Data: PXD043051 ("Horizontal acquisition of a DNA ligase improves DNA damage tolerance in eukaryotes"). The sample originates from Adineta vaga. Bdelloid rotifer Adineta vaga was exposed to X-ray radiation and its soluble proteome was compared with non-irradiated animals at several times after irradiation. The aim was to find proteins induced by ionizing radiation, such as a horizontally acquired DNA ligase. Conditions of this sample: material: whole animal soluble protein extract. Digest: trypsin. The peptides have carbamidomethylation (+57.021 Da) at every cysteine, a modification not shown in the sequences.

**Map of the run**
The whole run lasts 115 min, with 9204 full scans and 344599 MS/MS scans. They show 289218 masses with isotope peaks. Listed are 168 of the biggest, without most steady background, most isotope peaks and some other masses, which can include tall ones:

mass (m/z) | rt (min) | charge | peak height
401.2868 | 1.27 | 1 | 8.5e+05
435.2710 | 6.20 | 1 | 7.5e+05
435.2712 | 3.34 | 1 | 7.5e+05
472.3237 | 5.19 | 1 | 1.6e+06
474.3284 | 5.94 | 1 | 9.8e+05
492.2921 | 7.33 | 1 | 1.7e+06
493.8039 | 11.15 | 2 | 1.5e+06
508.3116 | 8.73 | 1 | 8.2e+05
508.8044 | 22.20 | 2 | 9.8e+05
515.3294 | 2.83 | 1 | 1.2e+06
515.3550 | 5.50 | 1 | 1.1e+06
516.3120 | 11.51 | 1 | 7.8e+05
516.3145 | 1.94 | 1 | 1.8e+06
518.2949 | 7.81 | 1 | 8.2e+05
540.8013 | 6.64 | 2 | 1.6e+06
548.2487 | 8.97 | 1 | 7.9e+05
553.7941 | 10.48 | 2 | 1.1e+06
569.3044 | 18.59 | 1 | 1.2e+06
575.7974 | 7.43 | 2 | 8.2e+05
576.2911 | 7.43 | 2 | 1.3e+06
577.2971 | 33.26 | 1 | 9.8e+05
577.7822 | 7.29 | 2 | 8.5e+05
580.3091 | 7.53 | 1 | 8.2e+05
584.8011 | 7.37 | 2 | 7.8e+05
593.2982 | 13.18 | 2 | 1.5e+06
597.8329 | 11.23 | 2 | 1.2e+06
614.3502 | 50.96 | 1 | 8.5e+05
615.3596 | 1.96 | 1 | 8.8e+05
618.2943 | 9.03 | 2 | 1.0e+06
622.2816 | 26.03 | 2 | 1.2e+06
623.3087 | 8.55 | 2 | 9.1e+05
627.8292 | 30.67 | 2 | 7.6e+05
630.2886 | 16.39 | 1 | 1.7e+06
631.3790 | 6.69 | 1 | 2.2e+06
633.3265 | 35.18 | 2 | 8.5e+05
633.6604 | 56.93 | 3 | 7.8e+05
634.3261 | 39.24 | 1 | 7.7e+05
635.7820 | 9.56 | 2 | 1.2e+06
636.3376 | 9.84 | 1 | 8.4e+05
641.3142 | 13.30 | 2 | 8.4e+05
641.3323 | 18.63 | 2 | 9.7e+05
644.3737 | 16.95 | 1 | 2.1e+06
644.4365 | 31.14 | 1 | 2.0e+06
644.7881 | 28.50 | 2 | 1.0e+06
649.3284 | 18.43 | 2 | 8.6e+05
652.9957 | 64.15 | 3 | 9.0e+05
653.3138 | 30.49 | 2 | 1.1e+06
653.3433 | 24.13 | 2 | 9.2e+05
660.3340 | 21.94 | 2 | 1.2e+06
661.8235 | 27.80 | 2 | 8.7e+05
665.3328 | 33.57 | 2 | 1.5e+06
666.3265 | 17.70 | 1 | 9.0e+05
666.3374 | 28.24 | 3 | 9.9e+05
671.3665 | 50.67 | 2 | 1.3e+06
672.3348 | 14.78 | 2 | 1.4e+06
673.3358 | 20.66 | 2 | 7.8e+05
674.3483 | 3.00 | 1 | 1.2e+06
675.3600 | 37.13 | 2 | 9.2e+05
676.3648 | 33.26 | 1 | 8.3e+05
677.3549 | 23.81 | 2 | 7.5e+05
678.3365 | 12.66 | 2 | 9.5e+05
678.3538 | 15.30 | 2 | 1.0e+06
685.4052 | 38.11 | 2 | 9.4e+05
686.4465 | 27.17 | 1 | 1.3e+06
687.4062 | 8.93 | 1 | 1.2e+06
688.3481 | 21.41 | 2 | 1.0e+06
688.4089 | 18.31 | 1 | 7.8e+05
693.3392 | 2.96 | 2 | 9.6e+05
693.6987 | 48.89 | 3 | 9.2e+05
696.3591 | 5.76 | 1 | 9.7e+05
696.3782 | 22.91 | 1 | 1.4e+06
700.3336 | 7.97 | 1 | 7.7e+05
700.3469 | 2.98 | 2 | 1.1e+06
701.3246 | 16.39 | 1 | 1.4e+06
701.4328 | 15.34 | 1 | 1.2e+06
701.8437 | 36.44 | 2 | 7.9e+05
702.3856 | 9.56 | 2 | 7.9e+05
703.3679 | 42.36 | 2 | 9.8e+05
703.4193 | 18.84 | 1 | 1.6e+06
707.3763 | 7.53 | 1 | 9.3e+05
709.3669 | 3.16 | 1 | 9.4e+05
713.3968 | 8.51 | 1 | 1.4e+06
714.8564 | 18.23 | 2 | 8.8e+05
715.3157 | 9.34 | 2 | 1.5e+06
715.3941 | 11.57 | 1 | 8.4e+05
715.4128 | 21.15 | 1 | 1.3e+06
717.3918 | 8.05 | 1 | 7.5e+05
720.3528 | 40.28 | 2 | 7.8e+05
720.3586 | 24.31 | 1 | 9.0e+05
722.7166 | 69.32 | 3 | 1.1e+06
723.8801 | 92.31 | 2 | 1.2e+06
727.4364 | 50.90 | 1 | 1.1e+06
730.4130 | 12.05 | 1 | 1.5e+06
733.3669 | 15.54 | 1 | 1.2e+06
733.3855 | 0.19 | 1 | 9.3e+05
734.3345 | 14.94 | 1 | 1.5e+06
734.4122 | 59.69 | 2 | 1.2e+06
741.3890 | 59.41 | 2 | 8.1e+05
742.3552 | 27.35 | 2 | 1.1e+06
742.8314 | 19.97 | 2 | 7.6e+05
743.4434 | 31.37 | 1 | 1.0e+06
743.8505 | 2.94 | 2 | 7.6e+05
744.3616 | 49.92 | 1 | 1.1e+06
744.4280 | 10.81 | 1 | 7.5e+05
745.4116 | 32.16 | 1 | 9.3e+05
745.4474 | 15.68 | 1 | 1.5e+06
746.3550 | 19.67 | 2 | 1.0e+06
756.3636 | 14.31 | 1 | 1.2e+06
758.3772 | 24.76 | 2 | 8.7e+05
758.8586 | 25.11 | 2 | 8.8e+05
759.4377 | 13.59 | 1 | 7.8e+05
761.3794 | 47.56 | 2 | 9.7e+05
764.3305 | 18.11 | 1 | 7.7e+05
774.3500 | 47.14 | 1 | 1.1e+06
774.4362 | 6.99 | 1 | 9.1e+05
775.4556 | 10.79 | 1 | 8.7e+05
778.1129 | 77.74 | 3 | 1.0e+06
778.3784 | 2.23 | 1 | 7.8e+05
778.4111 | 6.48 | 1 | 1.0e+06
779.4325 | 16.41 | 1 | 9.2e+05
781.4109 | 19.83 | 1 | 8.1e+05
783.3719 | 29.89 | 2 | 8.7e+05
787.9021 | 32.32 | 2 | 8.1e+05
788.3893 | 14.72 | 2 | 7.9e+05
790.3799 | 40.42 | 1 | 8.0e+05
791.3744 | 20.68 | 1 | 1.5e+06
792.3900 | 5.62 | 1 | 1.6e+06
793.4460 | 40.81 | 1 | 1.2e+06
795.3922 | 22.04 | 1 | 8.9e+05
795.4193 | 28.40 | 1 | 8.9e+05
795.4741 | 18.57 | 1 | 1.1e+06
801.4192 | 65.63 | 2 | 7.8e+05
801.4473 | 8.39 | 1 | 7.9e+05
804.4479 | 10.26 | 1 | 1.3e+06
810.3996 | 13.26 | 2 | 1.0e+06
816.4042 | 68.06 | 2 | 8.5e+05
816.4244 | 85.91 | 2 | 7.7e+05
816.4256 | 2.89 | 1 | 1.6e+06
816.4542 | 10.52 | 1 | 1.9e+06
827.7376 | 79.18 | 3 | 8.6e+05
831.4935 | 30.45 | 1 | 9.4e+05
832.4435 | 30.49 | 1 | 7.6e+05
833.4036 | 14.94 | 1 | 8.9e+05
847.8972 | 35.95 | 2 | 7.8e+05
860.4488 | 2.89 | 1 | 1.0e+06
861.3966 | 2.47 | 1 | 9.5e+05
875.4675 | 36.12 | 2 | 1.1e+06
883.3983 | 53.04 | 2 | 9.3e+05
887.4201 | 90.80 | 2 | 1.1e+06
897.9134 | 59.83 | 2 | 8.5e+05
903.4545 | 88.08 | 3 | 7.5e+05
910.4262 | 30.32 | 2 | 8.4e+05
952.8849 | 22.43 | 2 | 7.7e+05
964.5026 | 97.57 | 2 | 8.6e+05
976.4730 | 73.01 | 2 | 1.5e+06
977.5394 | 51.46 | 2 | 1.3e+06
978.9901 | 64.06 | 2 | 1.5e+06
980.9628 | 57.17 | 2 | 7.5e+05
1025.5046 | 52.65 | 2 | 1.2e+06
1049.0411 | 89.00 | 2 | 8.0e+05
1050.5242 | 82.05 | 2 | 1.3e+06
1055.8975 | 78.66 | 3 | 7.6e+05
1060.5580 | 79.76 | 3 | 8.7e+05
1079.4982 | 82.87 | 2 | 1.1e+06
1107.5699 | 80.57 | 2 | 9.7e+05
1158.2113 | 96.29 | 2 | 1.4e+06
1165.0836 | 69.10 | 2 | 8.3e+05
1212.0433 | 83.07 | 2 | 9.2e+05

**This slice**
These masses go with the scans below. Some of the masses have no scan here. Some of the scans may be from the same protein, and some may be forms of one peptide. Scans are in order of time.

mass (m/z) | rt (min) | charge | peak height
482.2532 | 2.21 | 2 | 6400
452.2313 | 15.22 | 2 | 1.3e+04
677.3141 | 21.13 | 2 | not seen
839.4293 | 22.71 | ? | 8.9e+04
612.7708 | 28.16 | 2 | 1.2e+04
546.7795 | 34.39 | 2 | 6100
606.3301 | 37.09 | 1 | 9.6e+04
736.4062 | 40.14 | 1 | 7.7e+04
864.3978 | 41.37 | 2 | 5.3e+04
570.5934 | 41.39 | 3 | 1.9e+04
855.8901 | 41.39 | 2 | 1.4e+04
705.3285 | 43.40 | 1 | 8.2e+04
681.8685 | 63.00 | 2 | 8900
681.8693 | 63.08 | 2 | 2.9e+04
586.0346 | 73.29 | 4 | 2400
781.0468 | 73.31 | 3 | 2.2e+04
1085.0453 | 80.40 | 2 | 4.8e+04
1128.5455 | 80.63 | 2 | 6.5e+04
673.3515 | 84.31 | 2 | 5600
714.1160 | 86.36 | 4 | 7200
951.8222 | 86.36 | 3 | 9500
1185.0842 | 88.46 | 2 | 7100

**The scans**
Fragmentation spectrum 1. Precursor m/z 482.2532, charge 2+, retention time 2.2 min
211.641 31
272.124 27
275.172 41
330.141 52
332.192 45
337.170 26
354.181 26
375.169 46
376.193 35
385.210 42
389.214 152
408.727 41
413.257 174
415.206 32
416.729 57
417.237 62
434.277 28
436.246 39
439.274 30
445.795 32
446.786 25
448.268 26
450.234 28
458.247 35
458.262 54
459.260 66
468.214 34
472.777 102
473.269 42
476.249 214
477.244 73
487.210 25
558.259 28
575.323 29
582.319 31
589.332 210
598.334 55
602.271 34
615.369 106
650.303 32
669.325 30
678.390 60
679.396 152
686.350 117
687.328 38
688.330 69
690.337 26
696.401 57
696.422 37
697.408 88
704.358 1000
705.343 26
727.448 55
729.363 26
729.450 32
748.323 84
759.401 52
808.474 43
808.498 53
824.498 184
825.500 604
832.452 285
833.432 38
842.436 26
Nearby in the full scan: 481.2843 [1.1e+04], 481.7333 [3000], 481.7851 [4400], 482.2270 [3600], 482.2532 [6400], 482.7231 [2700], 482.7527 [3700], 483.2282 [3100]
Candidates:
1. MKDLSGGQK | 0.99
From: ABC transporter domain-containing protein (EDS130_LOCUS20895, A0A815NZZ1, Adineta ricciae)
Marked peaks: y2 at 275.172; y3 at 332.192; y4 at 389.214; y5 at 476.249; y6 at 589.332; y7 at 704.358; y8 at 832.452; y8²⁺ at 416.729; b3 at 375.169; y7-H2O at 686.350; y7-NH3 at 687.328; b5-NH3 at 558.259; internal-SGGQ at 330.141

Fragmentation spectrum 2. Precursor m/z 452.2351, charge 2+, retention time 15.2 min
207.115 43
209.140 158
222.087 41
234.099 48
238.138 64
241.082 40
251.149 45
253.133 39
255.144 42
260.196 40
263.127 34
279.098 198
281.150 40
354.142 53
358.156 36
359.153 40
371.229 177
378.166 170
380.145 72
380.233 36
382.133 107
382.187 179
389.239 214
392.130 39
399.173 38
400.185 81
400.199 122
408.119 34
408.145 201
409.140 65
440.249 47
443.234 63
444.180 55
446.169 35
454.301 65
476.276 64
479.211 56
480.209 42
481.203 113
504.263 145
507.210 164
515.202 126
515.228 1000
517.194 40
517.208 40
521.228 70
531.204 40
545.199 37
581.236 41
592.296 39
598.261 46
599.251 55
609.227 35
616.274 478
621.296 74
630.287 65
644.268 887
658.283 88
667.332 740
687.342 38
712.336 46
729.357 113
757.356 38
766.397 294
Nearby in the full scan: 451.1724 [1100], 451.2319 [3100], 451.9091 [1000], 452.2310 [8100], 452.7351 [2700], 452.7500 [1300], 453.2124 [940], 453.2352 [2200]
Candidates:
1. HVYDELK | 0.99
From: ABC transporter domain-containing protein (EDS130_LOCUS20895, A0A815NZZ1, Adineta ricciae)
Marked peaks: y2 at 260.196; y3 at 389.239; y4 at 504.263; y5 at 667.332; y6 at 766.397; b3 at 400.199; b4 at 515.228; b5 at 644.268; b6 at 757.356; y3-H2O at 371.229; b3-H2O at 382.187; a2 at 209.140; a5 at 616.274; a6 at 729.357; parent-H2O²⁺ at 443.234; internal-YD at 279.098; internal-VYD at 378.166; internal-VYDE at 507.210; internal-YDEL at 521.228

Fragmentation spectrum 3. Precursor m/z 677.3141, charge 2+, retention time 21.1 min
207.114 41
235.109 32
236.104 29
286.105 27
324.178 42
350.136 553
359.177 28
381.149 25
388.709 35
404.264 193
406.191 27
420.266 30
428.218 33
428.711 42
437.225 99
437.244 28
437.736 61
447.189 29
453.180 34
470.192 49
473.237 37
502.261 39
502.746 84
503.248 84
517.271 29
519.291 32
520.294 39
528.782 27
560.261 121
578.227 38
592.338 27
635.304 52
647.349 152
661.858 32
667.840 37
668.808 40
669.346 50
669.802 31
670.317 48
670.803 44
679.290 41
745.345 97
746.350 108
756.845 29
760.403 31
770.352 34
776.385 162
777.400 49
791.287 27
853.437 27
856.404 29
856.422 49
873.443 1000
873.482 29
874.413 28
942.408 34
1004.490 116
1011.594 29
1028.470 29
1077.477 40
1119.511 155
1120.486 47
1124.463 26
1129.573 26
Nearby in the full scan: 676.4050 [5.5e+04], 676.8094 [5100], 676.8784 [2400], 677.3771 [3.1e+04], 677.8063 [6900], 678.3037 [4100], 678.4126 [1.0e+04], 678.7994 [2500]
Candidates:
1. SFN[Deamidated]MPEQDTRK | 0.99
From: ABC transporter domain-containing protein (EDS130_LOCUS20895, A0A815NZZ1, Adineta ricciae)
Marked peaks: y3 at 404.264; y4 at 519.291; y5 at 647.349; y5²⁺ at 324.178; y6 at 776.385; y7 at 873.443; y7²⁺ at 437.225; y8 at 1004.490; y8²⁺ at 502.746; y9 at 1119.511; y9²⁺ at 560.261; b2 at 235.109; b3 at 350.136; b5 at 578.227; y4-NH3 at 502.261; y7-NH3 at 856.422; y7-H2O²⁺ at 428.218; y7-NH3²⁺ at 428.711; a2 at 207.114; parent-NH3²⁺ at 668.808; internal-PEQD at 470.192; y8²⁺ M+1 at 503.248

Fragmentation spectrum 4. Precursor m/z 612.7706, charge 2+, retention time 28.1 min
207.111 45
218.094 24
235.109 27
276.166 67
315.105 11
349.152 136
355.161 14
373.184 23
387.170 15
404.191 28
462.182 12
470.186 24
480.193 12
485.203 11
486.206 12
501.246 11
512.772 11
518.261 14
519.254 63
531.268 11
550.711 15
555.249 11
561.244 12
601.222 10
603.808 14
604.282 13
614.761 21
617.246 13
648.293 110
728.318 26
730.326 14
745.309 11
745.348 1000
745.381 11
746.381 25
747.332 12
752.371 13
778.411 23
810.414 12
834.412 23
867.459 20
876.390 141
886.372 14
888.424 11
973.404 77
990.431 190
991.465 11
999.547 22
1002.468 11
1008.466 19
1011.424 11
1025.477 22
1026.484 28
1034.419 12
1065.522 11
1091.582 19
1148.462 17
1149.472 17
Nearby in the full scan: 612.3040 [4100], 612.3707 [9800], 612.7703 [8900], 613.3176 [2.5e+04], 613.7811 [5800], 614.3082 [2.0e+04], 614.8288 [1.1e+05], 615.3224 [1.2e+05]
Candidates:
1. SFNMPEQDTR | 0.99
From: ABC transporter domain-containing protein (EDS130_LOCUS20895, A0A815NZZ1, Adineta ricciae)
Marked peaks: y2 at 276.166; y4 at 519.254; y5 at 648.293; y6 at 745.348; y6²⁺ at 373.184; y7 at 876.390; y8 at 990.431; b2 at 235.109; b3 at 349.152; b4 at 480.193; y4-H2O at 501.246; y6-NH3 at 728.318; y8-NH3 at 973.404; b4-H2O at 462.182; a2 at 207.111; internal-PEQ at 355.161; internal-PEQD at 470.186; internal-MPEQ at 486.206

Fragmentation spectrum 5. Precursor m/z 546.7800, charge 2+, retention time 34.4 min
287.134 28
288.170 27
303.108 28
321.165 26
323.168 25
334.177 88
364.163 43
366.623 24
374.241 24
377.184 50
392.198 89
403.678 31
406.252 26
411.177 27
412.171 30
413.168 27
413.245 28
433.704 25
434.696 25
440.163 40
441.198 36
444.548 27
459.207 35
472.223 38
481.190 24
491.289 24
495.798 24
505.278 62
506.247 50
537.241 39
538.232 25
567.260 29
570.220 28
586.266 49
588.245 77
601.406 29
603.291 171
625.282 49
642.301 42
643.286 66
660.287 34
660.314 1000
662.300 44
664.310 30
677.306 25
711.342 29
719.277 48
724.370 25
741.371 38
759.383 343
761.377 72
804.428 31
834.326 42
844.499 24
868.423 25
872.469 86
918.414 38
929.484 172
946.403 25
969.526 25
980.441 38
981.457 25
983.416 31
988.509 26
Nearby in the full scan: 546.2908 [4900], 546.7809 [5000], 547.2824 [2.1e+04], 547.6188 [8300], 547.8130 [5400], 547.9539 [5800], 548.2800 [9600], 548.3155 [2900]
Candidates:
1. YGLVGPNGMGK | 0.99
From: ABC transporter domain-containing protein (EDS130_LOCUS20895, A0A815NZZ1, Adineta ricciae)
Marked peaks: y4 at 392.198; y5 at 506.247; y6 at 603.291; y7 at 660.314; y8 at 759.383; y9 at 872.469; y10 at 929.484; b3 at 334.177; y6-NH3 at 586.266; y7-NH3 at 643.286

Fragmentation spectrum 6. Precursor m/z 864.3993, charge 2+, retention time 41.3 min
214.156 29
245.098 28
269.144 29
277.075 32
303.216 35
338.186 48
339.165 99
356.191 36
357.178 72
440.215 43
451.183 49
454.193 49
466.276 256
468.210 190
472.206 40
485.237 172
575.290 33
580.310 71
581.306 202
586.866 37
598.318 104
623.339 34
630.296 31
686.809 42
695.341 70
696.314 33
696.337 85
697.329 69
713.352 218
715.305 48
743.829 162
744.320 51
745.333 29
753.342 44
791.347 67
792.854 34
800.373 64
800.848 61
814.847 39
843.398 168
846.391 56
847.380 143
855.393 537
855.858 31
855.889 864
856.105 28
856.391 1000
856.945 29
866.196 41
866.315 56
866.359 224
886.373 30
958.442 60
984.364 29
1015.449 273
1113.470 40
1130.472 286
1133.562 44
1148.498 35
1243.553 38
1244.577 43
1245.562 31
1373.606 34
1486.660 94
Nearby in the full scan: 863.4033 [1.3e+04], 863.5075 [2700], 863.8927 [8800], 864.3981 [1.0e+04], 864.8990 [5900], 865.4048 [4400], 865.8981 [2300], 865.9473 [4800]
Candidates:
1. QINEIDGDFDDYRK | 0.99
From: a variant or close relative of ABC transporter domain-containing protein (EDS130_LOCUS20895, A0A815NZZ1, Adineta ricciae)
Marked peaks: y2 at 303.216; y3 at 466.276; y4 at 581.306; y5 at 696.337; y6 at 843.398; y7 at 958.442; y8 at 1015.449; y9 at 1130.472; y10 at 1243.553; y11²⁺ at 686.809; y12 at 1486.660; y12²⁺ at 743.829; y13²⁺ at 800.373; b3 at 356.191; b4 at 485.237; b5 at 598.318; b6 at 713.352; b13²⁺ at 791.347; y9-NH3 at 1113.470; b3-H2O at 338.186; b3-NH3 at 339.165; b4-NH3 at 468.210; b5-H2O at 580.310; b6-H2O at 695.341; b6-NH3 at 696.314; b7-NH3 at 753.342; a2 at 214.156; parent-H2O²⁺ at 855.393; parent-NH3²⁺ at 855.889; internal-INE at 357.178; internal-NEID at 472.206; parent-NH3²⁺ M+1 at 856.391

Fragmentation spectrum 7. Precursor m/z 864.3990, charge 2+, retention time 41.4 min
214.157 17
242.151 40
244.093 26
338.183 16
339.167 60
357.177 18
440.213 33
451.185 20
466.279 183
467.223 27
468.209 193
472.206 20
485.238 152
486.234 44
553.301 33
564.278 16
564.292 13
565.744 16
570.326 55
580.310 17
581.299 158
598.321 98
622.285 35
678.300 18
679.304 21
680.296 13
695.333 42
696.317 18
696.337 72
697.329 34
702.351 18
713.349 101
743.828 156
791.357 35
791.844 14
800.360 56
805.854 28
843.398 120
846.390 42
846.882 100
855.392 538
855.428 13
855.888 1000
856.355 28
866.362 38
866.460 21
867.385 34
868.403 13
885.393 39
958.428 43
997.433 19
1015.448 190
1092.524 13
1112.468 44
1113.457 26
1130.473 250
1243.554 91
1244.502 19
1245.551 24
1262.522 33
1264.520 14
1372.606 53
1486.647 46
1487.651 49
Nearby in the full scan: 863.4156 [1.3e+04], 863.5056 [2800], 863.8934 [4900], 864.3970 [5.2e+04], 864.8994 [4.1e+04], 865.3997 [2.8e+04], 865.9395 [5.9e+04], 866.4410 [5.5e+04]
Same precursor as scan 6 and at about the same time. The peaks in common include scan 6's y6, y7, y8, y9, y10, y12, y12²⁺ and y13²⁺.
Candidates:
1. QINEIDGDFDDYRK | 0.99
From: a variant or close relative of ABC transporter domain-containing protein (EDS130_LOCUS20895, A0A815NZZ1, Adineta ricciae)
Marked peaks: y3 at 466.279; y4 at 581.299; y5 at 696.337; y6 at 843.398; y7 at 958.428; y8 at 1015.448; y9 at 1130.473; y9²⁺ at 565.744; y10 at 1243.554; y10²⁺ at 622.285; y11 at 1372.606; y12 at 1486.647; y12²⁺ at 743.828; y13²⁺ at 800.360; b2 at 242.151; b4 at 485.238; b5 at 598.321; b6 at 713.349; b8 at 885.393; b11 at 1262.522; b13²⁺ at 791.357; y4-NH3 at 564.278; y5-NH3 at 679.304; y8-H2O at 997.433; y9-H2O at 1112.468; y9-NH3 at 1113.457; y11-NH3²⁺ at 678.300; y13-NH3²⁺ at 791.844; b3-H2O at 338.183; b3-NH3 at 339.167; b4-H2O at 467.223; b4-NH3 at 468.209; b5-H2O at 580.310; b6-H2O at 695.333; b6-NH3 at 696.317; b8-H2O at 867.385; b11-H2O at 1244.502; a2 at 214.157; a5 at 570.326; parent-H2O²⁺ at 855.392; parent-NH3²⁺ at 855.888; internal-NE at 244.093; internal-INE at 357.177; internal-NEID at 472.206; y12 M+1 at 1487.651

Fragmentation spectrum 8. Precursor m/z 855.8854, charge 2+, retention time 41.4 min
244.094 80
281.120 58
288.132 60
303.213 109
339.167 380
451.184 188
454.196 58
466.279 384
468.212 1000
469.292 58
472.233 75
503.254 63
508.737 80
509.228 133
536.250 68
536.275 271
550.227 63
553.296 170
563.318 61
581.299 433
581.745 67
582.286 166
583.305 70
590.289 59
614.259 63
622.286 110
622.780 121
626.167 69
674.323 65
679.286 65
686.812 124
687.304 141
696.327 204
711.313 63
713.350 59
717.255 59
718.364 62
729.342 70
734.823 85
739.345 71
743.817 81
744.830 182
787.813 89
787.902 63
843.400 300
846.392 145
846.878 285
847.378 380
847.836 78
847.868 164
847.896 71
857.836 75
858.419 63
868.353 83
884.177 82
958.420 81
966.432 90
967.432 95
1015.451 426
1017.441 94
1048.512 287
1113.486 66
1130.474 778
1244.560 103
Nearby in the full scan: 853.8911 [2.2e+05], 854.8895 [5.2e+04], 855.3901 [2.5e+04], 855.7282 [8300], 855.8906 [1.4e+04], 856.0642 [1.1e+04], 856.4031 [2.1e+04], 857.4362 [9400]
Compared with scan 7, the neutral mass is about 17.03 Da lighter. The peaks in common include that scan's y3, y6, y7, y10²⁺ and y12²⁺. Shifted by that mass: scan 7's b4 to 468.212, b5 to 581.299, b6 to 696.327, b8 to 868.353.
Candidates:
1. [Gln->pyro-Glu]-QINEIDGDFDDYRK | 0.99
From: a variant or close relative of ABC transporter domain-containing protein (EDS130_LOCUS20895, A0A815NZZ1, Adineta ricciae)
Marked peaks: y2 at 303.213; y3 at 466.279; y6 at 843.400; y7 at 958.420; y10²⁺ at 622.286; y11²⁺ at 686.812; y12²⁺ at 743.817; b3 at 339.167; b4 at 468.212; b5 at 581.299; b6 at 696.327; b8 at 868.353; b9 at 1015.451; b10 at 1130.474; y12-H2O²⁺ at 734.823; b4-NH3 at 451.184; b6-NH3 at 679.286; a5 at 553.296; parent-H2O²⁺ at 846.878; parent-NH3²⁺ at 847.378; internal-NE at 244.094; internal-DDYR at 550.227

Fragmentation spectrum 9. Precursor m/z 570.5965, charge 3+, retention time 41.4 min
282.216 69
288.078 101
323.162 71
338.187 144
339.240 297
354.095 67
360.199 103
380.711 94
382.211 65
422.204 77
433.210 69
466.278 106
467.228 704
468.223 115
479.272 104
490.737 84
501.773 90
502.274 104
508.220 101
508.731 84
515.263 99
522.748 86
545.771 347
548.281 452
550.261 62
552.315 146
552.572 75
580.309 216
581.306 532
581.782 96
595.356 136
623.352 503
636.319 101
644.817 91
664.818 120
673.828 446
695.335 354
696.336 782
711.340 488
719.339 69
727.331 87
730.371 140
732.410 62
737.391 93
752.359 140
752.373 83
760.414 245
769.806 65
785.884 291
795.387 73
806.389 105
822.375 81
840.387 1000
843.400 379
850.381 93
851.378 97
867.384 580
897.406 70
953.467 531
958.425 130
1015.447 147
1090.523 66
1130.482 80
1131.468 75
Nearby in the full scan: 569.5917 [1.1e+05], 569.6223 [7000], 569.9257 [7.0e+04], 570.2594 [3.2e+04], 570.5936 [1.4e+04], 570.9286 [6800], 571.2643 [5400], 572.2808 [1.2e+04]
Against scan 7, this peptide measures about 18.02 Da lighter. Recurring here: that scan's y3, y4, y5, y6, y7, y8 and y9. Shifted by that mass: that scan's b4 to 467.228, b5 to 580.309, b6 to 695.335, b8 to 867.384.
Candidates:
1. QINE[Dehydrated]IDGDFDDYRK | 0.50
2. QINEID[Dehydrated]GDFDDYRK | 0.35
From: a variant or close relative of ABC transporter domain-containing protein (EDS130_LOCUS20895, A0A815NZZ1, Adineta ricciae)
Marked peaks (top candidate): y3 at 466.278; y4 at 581.306; y5 at 696.336; y6 at 843.400; y6²⁺ at 422.204; y7 at 958.425; y8 at 1015.447; y9 at 1130.482; b4 at 467.228; b5 at 580.309; b6 at 695.335; b7 at 752.359; b8 at 867.384; a5 at 552.315

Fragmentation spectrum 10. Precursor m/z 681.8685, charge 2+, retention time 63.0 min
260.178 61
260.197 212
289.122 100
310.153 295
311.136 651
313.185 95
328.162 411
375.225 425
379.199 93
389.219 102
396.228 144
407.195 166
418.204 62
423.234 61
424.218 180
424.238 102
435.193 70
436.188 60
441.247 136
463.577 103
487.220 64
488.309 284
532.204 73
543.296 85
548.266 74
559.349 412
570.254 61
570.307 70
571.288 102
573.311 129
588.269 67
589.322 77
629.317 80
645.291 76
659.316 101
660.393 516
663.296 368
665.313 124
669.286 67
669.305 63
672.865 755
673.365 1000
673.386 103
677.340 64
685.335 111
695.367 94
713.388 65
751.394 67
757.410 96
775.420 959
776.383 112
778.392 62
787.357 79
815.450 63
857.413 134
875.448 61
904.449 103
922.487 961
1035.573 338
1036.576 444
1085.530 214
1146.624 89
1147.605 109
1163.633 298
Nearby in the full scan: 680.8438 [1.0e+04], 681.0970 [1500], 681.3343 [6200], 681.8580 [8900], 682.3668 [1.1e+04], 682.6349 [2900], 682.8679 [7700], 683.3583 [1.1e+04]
Candidates:
1. QAQLFETAVDIK | 0.99
From: a variant or close relative of ABC transporter domain-containing protein (EDS130_LOCUS20895, A0A815NZZ1, Adineta ricciae)
Marked peaks: y2 at 260.197; y3 at 375.225; y7 at 775.420; y8 at 922.487; y9 at 1035.573; y10 at 1163.633; b3 at 328.162; b4 at 441.247; y7-H2O at 757.410; y10-H2O²⁺ at 573.311; b3-H2O at 310.153; b3-NH3 at 311.136; b4-H2O at 423.234; b4-NH3 at 424.218; b5-H2O at 570.307; b5-NH3 at 571.288; b10-H2O at 1085.530; parent-H2O²⁺ at 672.865; internal-AQL at 313.185; internal-QLF at 389.219; parent-H2O²⁺ M+1 at 673.365

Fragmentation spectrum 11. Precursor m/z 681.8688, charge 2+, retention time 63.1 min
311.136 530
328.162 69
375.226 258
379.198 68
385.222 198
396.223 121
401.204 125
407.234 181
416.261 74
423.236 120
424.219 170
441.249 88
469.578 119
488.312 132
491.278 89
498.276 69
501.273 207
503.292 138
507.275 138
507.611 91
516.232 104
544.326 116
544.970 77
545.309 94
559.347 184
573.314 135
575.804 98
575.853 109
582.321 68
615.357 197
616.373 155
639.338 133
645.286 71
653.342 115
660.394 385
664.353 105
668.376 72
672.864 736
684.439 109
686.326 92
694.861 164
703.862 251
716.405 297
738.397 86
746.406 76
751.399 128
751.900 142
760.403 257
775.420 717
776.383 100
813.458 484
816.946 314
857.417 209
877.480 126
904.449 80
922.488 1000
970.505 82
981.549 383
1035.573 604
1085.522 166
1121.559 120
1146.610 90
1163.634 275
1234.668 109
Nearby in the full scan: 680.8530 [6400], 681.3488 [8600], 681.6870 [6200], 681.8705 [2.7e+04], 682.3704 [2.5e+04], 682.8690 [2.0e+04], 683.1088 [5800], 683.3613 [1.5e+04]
The same precursor as scan 10 and at about the same time. Recurring here: scan 10's b3, b4, y3, y7, y8, y9 and y10.
Candidates:
1. QAQLFETAVDIK | 0.99
From: a variant or close relative of ABC transporter domain-containing protein (EDS130_LOCUS20895, A0A815NZZ1, Adineta ricciae)
Marked peaks: y3 at 375.226; y7 at 775.420; y8 at 922.488; y9 at 1035.573; y10 at 1163.634; y10²⁺ at 582.321; y11 at 1234.668; b3 at 328.162; b4 at 441.249; y10-NH3 at 1146.610; y10-H2O²⁺ at 573.314; b3-NH3 at 311.136; b4-H2O at 423.236; b4-NH3 at 424.219; b9-H2O at 970.505; b10-H2O at 1085.522; parent-H2O²⁺ at 672.864; internal-ETAV at 401.204

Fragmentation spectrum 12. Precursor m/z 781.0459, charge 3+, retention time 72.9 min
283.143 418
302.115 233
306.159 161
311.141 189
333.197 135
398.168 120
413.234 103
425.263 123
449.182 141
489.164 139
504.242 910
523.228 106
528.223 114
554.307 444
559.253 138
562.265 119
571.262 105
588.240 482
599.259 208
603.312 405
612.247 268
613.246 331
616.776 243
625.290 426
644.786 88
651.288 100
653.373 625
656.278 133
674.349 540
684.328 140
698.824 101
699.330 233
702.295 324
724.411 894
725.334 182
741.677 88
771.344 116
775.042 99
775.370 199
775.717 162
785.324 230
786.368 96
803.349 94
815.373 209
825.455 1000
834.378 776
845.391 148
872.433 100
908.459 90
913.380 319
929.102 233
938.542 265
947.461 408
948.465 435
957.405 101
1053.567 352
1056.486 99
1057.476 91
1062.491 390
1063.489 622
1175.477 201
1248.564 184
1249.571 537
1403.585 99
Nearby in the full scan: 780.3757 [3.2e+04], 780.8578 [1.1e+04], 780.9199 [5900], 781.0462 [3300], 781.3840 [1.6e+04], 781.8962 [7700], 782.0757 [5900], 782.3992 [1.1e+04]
Candidates:
1. FDQHAGEQFDLEITAVDHLR | 0.90
From: a variant or close relative of ABC transporter domain-containing protein (EDS130_LOCUS20895, A0A815NZZ1, Adineta ricciae)
Marked peaks: y3 at 425.263; y9 at 1053.567; b4 at 528.223; b5 at 599.259; b6 at 656.278; b7 at 785.324; b8 at 913.380; b10 at 1175.477; b10²⁺ at 588.240; b11²⁺ at 644.786; a5 at 571.262; parent-H2O³⁺ at 775.042; parent-NH3³⁺ at 775.370
Likely interfering peptide: YFWDLCAVGDANK (2+, m/z 779.86): b2 at 311.141; y5 at 504.242; y6 at 603.312; b4 at 612.247; y7 at 674.349; b5 at 725.334; y8 at 834.378; y9 at 947.461; y10 at 1062.491; y11 at 1248.564

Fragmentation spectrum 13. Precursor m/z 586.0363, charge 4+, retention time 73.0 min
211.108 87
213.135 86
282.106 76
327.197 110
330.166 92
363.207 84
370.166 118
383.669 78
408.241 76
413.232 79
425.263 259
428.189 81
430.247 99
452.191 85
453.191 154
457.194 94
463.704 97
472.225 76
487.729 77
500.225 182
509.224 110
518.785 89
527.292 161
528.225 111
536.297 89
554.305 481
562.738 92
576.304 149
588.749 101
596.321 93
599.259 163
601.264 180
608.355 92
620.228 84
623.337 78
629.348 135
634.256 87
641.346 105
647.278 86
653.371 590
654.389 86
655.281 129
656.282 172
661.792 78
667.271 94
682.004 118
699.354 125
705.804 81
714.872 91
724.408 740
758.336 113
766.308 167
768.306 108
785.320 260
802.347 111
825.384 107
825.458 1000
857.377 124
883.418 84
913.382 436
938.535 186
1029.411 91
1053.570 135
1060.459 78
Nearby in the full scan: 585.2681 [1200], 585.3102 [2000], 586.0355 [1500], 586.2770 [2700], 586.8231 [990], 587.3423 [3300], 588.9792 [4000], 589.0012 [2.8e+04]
The same neutral mass as scan 12, in a different charge state and at about the same time. Shared peaks include scan 12's b4, b5, b6, b7, b8, y3 and y9.
Candidates:
1. FDQHAGEQFDLEITAVDHLR | 0.90
From: a variant or close relative of ABC transporter domain-containing protein (EDS130_LOCUS20895, A0A815NZZ1, Adineta ricciae)
Marked peaks: y3 at 425.263; y3²⁺ at 213.135; y9 at 1053.570; y9²⁺ at 527.292; y11²⁺ at 641.346; y12²⁺ at 714.872; b4 at 528.225; b5 at 599.259; b6 at 656.282; b7 at 785.320; b8 at 913.382; b8²⁺ at 457.194; b9 at 1060.459; y3-NH3 at 408.241; b7-NH3 at 768.306; a4 at 500.225; internal-DQHA at 452.191

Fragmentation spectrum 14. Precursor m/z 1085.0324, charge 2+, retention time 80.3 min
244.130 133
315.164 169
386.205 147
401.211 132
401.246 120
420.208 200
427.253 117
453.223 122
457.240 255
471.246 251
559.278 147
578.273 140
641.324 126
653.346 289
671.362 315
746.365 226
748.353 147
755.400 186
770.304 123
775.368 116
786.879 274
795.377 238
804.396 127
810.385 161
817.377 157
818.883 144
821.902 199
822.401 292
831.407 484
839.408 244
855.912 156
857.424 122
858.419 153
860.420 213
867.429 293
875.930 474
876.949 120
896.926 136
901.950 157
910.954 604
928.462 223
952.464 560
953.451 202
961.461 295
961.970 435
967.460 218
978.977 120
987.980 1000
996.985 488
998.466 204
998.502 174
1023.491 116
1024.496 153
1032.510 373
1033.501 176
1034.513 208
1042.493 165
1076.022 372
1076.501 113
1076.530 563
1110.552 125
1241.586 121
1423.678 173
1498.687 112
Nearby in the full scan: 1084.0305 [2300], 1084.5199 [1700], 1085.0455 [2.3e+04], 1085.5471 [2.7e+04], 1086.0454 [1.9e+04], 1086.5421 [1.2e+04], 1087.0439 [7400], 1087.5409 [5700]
Candidates:
1. ELLDSLGEAMIHNPSAAATAAS | 0.99
From: ABC transporter domain-containing protein (EDS130_LOCUS20895, A0A815NZZ1, Adineta ricciae)
Marked peaks: y5 at 420.208; y9 at 746.365; y10 at 860.420; y12 at 1110.552; y13 at 1241.586; y16 at 1498.687; b4 at 471.246; b6 at 671.362; b8 at 857.424; b9 at 928.462; b13 at 1423.678; b15²⁺ at 804.396; b18²⁺ at 910.954; b19²⁺ at 961.461; b20²⁺ at 996.985; b21²⁺ at 1032.510; b6-H2O at 653.346; b8-H2O at 839.408; b15-H2O²⁺ at 795.377; b16-NH3²⁺ at 831.407; b18-H2O²⁺ at 901.950; b19-H2O²⁺ at 952.464; b20-H2O²⁺ at 987.980; b21-H2O²⁺ at 1023.491; parent-H2O²⁺ at 1076.022; parent-NH3²⁺ at 1076.501; internal-AAT at 244.130; internal-AAAT at 315.164; b19²⁺ M+1 at 961.970; parent-H2O²⁺ M+1 at 1076.530

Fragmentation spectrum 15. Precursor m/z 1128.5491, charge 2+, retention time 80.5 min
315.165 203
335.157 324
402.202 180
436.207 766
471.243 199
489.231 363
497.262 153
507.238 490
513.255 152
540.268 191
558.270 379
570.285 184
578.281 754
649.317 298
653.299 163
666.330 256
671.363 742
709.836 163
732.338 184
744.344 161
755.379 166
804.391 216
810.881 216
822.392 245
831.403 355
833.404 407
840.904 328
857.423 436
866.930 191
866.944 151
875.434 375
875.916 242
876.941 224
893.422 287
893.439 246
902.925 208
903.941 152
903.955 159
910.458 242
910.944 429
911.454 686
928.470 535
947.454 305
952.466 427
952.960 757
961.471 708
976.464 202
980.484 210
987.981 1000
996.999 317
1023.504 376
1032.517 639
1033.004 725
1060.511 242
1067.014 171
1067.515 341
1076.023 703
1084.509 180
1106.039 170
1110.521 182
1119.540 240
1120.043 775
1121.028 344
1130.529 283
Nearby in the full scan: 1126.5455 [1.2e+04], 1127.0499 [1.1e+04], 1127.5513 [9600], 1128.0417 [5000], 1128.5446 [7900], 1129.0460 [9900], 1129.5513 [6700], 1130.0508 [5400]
Compared with scan 14, this peptide measures about 87.03 Da heavier. Recurring here: scan 14's b6, b8, b9, b15²⁺, b18²⁺, b19²⁺, b20²⁺ and b21²⁺. Shifted by that mass: that scan's y5 to 507.238 (y6 here), y9 to 833.404 (y10 here), y10 to 947.454 (y11 here).
Candidates:
1. ELLDSLGEAMIHNPSAAATAASS | 0.99
From: ABC transporter domain-containing protein (EDS130_LOCUS20895, A0A815NZZ1, Adineta ricciae)
Marked peaks: y4 at 335.157; y5 at 436.207; y6 at 507.238; y7 at 578.281; y8 at 649.317; y10 at 833.404; y11 at 947.454; y12 at 1084.509; y19²⁺ at 893.422; b4 at 471.243; b5 at 558.270; b6 at 671.363; b8 at 857.423; b9 at 928.470; b15²⁺ at 804.391; b17²⁺ at 875.434; b18²⁺ at 910.944; b19²⁺ at 961.471; b20²⁺ at 996.999; b21²⁺ at 1032.517; b22²⁺ at 1076.023; y6-H2O at 489.231; y18-H2O²⁺ at 840.904; b5-H2O at 540.268; b9-H2O at 910.458; b16-NH3²⁺ at 831.403; b17-NH3²⁺ at 866.930; b19-H2O²⁺ at 952.466; b19-NH3²⁺ at 952.960; b20-H2O²⁺ at 987.981; b21-H2O²⁺ at 1023.504; b22-H2O²⁺ at 1067.014; b22-NH3²⁺ at 1067.515; parent-H2O²⁺ at 1119.540; parent-NH3²⁺ at 1120.043; internal-AAAT at 315.165

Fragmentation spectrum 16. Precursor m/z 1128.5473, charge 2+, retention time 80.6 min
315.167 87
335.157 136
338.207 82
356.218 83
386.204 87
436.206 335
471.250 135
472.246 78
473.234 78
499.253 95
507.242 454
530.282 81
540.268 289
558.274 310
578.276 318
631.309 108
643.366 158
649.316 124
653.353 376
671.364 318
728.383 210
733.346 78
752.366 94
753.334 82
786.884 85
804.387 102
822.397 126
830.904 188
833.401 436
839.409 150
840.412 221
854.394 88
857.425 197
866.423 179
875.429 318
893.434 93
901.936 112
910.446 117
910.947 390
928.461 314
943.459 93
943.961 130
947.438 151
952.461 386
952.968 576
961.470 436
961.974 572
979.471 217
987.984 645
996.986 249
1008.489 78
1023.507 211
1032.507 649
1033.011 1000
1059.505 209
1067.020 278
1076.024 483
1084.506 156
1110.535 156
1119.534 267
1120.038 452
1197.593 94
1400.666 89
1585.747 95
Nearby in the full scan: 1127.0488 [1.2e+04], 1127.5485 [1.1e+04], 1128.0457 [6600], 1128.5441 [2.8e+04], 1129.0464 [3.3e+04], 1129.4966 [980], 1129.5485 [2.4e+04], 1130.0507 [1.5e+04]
Same precursor as scan 15 and at about the same time. Shared peaks include that scan's y5, y6, y7, y8, y10, y11, y12 and y19²⁺.
Candidates:
1. ELLDSLGEAMIHNPSAAATAASS | 0.99
From: ABC transporter domain-containing protein (EDS130_LOCUS20895, A0A815NZZ1, Adineta ricciae)
Marked peaks: y4 at 335.157; y5 at 436.206; y6 at 507.242; y7 at 578.276; y8 at 649.316; y10 at 833.401; y11 at 947.438; y12 at 1084.506; y13 at 1197.593; y17 at 1585.747; y19²⁺ at 893.434; b3 at 356.218; b4 at 471.250; b5 at 558.274; b6 at 671.364; b7 at 728.383; b8 at 857.425; b9 at 928.461; b10 at 1059.505; b15²⁺ at 804.387; b17²⁺ at 875.429; b18²⁺ at 910.947; b19²⁺ at 961.470; b20²⁺ at 996.986; b21²⁺ at 1032.507; b22²⁺ at 1076.024; y8-H2O at 631.309; b3-H2O at 338.207; b5-H2O at 540.268; b6-H2O at 653.353; b8-H2O at 839.409; b9-H2O at 910.446; b14-NH3²⁺ at 752.366; b16-H2O²⁺ at 830.904; b17-H2O²⁺ at 866.423; b18-H2O²⁺ at 901.936; b19-H2O²⁺ at 952.461; b19-NH3²⁺ at 952.968; b20-H2O²⁺ at 987.984; b21-H2O²⁺ at 1023.507; b22-H2O²⁺ at 1067.020; a5 at 530.282; a6 at 643.366; parent-H2O²⁺ at 1119.534; parent-NH3²⁺ at 1120.038; internal-AAAT at 315.167; internal-PSAAAT at 499.253; b19²⁺ M+1 at 961.974; b21²⁺ M+1 at 1033.011

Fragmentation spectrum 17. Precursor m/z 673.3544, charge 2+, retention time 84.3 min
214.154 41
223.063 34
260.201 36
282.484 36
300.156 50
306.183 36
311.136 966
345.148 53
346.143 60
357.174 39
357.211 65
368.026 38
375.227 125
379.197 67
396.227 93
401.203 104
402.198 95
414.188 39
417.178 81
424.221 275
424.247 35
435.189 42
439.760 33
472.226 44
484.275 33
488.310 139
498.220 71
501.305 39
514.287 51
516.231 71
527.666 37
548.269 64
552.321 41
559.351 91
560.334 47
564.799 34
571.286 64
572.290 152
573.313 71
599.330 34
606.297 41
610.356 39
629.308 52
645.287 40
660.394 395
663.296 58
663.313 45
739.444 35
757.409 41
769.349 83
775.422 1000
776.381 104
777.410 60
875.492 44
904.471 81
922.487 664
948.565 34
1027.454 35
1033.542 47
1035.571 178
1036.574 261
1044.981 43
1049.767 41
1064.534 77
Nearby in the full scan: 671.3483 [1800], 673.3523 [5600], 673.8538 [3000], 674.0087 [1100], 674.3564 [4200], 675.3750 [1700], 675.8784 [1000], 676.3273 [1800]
Compared with scan 10, this peptide measures about 17.03 Da lighter. Shared peaks include scan 10's y2, y3, y7, y8 and y9. Moved by the same mass: that scan's b3 to 311.136, b4 to 424.221.
Candidates:
1. [Gln->pyro-Glu]-QAQLFETAVDIK | 0.90
From: a variant or close relative of ABC transporter domain-containing protein (EDS130_LOCUS20895, A0A815NZZ1, Adineta ricciae)
Marked peaks: y2 at 260.201; y3 at 375.227; y7 at 775.422; y8 at 922.487; y9 at 1035.571; b3 at 311.136; b4 at 424.221; b5 at 571.286; y3-H2O at 357.211; y7-H2O at 757.409; y8-H2O at 904.471; y10-H2O²⁺ at 573.313; a4 at 396.227; internal-ETAV at 401.203

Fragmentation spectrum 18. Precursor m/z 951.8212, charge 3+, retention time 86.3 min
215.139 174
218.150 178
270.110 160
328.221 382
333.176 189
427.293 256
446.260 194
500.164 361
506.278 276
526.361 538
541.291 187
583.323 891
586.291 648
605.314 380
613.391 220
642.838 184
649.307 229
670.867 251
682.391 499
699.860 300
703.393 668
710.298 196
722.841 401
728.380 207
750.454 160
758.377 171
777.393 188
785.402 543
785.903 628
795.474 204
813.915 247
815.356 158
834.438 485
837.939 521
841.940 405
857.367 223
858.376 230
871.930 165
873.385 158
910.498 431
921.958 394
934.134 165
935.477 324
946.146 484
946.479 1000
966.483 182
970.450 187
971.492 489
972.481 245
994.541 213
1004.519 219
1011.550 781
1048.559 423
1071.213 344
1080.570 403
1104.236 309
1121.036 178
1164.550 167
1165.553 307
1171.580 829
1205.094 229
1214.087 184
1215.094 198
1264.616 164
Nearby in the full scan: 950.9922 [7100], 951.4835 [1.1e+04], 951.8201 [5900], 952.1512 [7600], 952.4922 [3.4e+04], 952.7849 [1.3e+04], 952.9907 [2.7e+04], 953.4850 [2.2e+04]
Candidates:
1. TLLVVSHDQSFLDNICTDVIHLDAK | 0.99
From: a variant or close relative of ABC transporter domain-containing protein (EDS130_LOCUS20895, A0A815NZZ1, Adineta ricciae)
Marked peaks: y2 at 218.150; y3 at 333.176; y4 at 446.260; y5 at 583.323; y7 at 795.474; y8 at 910.498; y9 at 1011.550; y9²⁺ at 506.278; y10 at 1171.580; y10²⁺ at 586.291; y11²⁺ at 642.838; y12²⁺ at 699.860; y14²⁺ at 813.915; y19²⁺ at 1121.036; y20²⁺ at 1164.550; y21²⁺ at 1214.087; b2 at 215.139; b3 at 328.221; b4 at 427.293; b5 at 526.361; b6 at 613.391; b7 at 750.454; b10 at 1080.570; b12²⁺ at 670.867; b13²⁺ at 728.380; b14²⁺ at 785.402; b15²⁺ at 841.940; b16²⁺ at 921.958; b17²⁺ at 972.481; y21-H2O²⁺ at 1205.094; b11-H2O²⁺ at 605.314; parent-NH3³⁺ at 946.146; b14²⁺ M+1 at 785.903; parent-NH3³⁺ M+1 at 946.479

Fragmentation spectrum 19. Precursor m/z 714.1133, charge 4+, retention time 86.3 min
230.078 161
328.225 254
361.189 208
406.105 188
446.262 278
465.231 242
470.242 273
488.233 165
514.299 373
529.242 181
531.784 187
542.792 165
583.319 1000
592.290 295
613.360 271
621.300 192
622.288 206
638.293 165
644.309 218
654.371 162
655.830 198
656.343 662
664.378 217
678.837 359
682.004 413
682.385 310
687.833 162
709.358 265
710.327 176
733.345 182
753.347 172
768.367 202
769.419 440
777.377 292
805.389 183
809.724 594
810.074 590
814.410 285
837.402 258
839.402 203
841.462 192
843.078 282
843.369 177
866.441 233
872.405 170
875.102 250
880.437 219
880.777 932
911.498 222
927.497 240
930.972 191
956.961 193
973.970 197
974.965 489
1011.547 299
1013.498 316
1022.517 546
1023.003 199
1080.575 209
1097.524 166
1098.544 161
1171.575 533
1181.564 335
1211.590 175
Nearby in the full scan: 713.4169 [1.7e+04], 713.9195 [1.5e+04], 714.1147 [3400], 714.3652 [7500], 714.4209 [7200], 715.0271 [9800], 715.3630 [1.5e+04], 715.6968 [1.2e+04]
The same neutral mass as scan 18, in a different charge state and at about the same time. Recurring here: that scan's b3, b10, y4, y5, y9 and y10.
Candidates:
1. TLLVVSHDQSFLDNICTDVIHLDAK | 0.90
From: a variant or close relative of ABC transporter domain-containing protein (EDS130_LOCUS20895, A0A815NZZ1, Adineta ricciae)
Marked peaks: y4 at 446.262; y5 at 583.319; y9 at 1011.547; y10 at 1171.575; y16²⁺ at 930.972; y21³⁺ at 809.724; y23³⁺ at 880.437; b3 at 328.225; b10 at 1080.575; y14-NH3²⁺ at 805.389; b10-H2O²⁺ at 531.784

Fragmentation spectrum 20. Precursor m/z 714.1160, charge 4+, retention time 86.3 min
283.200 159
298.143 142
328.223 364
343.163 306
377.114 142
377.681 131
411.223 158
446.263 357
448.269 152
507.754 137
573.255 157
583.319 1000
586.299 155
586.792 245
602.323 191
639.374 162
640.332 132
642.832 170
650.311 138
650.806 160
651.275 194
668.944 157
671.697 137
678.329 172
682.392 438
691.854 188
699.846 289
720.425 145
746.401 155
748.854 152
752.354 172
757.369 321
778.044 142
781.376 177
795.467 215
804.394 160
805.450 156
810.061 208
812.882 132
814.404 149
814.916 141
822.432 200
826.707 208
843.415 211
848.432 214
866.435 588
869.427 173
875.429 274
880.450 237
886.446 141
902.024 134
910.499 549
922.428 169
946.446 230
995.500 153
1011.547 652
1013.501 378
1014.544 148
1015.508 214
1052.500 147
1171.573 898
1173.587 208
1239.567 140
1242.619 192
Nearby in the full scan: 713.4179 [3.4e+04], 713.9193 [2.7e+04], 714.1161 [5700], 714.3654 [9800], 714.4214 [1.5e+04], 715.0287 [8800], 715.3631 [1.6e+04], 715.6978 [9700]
The same neutral mass as scan 18, in a different charge state and at about the same time. Recurring here: that scan's y5, y7, y8, y9, y10, y10²⁺, y11²⁺ and y12²⁺.
Candidates:
1. TLLVVSHDQSFLDNICTDVIHLDAK | 0.99
From: a variant or close relative of ABC transporter domain-containing protein (EDS130_LOCUS20895, A0A815NZZ1, Adineta ricciae)
Marked peaks: y4 at 446.263; y5 at 583.319; y7 at 795.467; y8 at 910.499; y9 at 1011.547; y10 at 1171.573; y10²⁺ at 586.299; y11²⁺ at 642.832; y12²⁺ at 699.846; y13²⁺ at 757.369; y18²⁺ at 1052.500; y23³⁺ at 880.450; b3 at 328.223; y13-NH3²⁺ at 748.854; internal-LDN at 343.163; internal-CTD at 377.114

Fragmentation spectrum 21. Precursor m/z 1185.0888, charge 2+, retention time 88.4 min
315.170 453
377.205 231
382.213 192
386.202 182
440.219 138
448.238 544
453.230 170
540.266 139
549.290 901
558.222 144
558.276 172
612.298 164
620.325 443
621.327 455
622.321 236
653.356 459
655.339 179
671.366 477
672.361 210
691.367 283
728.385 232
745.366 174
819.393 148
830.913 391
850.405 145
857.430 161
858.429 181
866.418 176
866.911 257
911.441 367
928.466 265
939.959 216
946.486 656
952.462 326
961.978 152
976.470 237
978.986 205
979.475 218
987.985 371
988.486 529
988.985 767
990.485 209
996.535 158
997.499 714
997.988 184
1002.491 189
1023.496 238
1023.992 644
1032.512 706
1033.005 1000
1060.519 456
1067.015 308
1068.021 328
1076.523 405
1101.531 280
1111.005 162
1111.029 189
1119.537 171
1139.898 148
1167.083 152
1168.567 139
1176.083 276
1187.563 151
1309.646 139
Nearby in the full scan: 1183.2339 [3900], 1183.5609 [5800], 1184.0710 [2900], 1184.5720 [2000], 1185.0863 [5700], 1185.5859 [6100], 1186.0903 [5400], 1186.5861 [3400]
Against scan 15, this peptide measures about 113.08 Da heavier. Shared peaks include that scan's b5, b6, b8, b9 and b21²⁺. Shifted by that mass: that scan's y4 to 448.238 (y5 here), y5 to 549.290 (y6 here), y6 to 620.325 (y7 here), y7 to 691.367 (y8 here), y10 to 946.486 (y11 here).
Candidates:
1. ELLDSLGEAMIHNPSAAATAASSI | 0.99
From: ABC transporter domain-containing protein (EDS130_LOCUS20895, A0A815NZZ1, Adineta ricciae)
Marked peaks: y4 at 377.205; y5 at 448.238; y6 at 549.290; y7 at 620.325; y8 at 691.367; y11 at 946.486; y12 at 1060.519; b5 at 558.276; b6 at 671.366; b7 at 728.385; b8 at 857.430; b9 at 928.466; b12 at 1309.646; b12²⁺ at 655.339; b21²⁺ at 1032.512; b23²⁺ at 1119.537; b4-H2O at 453.230; b5-H2O at 540.266; b6-H2O at 653.356; b16-H2O²⁺ at 830.913; b17-H2O²⁺ at 866.418; b17-NH3²⁺ at 866.911; b19-H2O²⁺ at 952.462; b20-H2O²⁺ at 987.985; b20-NH3²⁺ at 988.486; b21-H2O²⁺ at 1023.496; b21-NH3²⁺ at 1023.992; b22-H2O²⁺ at 1067.015; b23-NH3²⁺ at 1111.029; parent-H2O²⁺ at 1176.083; internal-AAAT at 315.170; b20-NH3²⁺ M+1 at 988.985; b21²⁺ M+1 at 1033.005

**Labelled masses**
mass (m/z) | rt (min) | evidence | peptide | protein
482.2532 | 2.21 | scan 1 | MKDLSGGQK | ABC transporter domain-containing protein (A0A815NZZ1)
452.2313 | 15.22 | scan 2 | HVYDELK | ABC transporter domain-containing protein (A0A815NZZ1)
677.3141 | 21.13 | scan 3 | SFN[Deamidated]MPEQDTRK | ABC transporter domain-containing protein (A0A815NZZ1)
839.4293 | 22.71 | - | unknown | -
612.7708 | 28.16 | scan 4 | SFNMPEQDTR | ABC transporter domain-containing protein (A0A815NZZ1)
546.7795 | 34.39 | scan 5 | YGLVGPNGMGK | ABC transporter domain-containing protein (A0A815NZZ1)
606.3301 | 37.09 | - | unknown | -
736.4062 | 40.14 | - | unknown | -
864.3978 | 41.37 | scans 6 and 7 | QINEIDGDFDDYRK | a variant or close relative of ABC transporter domain-containing protein (A0A815NZZ1)
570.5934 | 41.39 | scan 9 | QINE[Dehydrated]IDGDFDDYRK (site uncertain) | a variant or close relative of ABC transporter domain-containing protein (A0A815NZZ1)
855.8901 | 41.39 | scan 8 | [Gln->pyro-Glu]-QINEIDGDFDDYRK | a variant or close relative of ABC transporter domain-containing protein (A0A815NZZ1)
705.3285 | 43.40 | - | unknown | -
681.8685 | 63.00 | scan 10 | QAQLFETAVDIK | a variant or close relative of ABC transporter domain-containing protein (A0A815NZZ1)
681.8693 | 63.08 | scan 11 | QAQLFETAVDIK | a variant or close relative of ABC transporter domain-containing protein (A0A815NZZ1)
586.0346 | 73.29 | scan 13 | FDQHAGEQFDLEITAVDHLR | a variant or close relative of ABC transporter domain-containing protein (A0A815NZZ1)
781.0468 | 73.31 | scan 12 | FDQHAGEQFDLEITAVDHLR | a variant or close relative of ABC transporter domain-containing protein (A0A815NZZ1)
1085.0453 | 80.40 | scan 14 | ELLDSLGEAMIHNPSAAATAAS | ABC transporter domain-containing protein (A0A815NZZ1)
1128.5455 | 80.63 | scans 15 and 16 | ELLDSLGEAMIHNPSAAATAASS | ABC transporter domain-containing protein (A0A815NZZ1)
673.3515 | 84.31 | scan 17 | [Gln->pyro-Glu]-QAQLFETAVDIK | a variant or close relative of ABC transporter domain-containing protein (A0A815NZZ1)
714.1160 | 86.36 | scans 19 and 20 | TLLVVSHDQSFLDNICTDVIHLDAK | a variant or close relative of ABC transporter domain-containing protein (A0A815NZZ1)
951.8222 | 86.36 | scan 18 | TLLVVSHDQSFLDNICTDVIHLDAK | a variant or close relative of ABC transporter domain-containing protein (A0A815NZZ1)
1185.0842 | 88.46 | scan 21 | ELLDSLGEAMIHNPSAAATAASSI | ABC transporter domain-containing protein (A0A815NZZ1)

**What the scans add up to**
- Scans 1, 2, 3, 4, 5, 6, 7, 8, 9, 10, 11, 12, 13, 14, 15, 16, 17, 18, 19, 20 and 21: 12 peptides of ABC transporter domain-containing protein (EDS130_LOCUS20895, A0A815NZZ1, Adineta ricciae) or of its close relatives.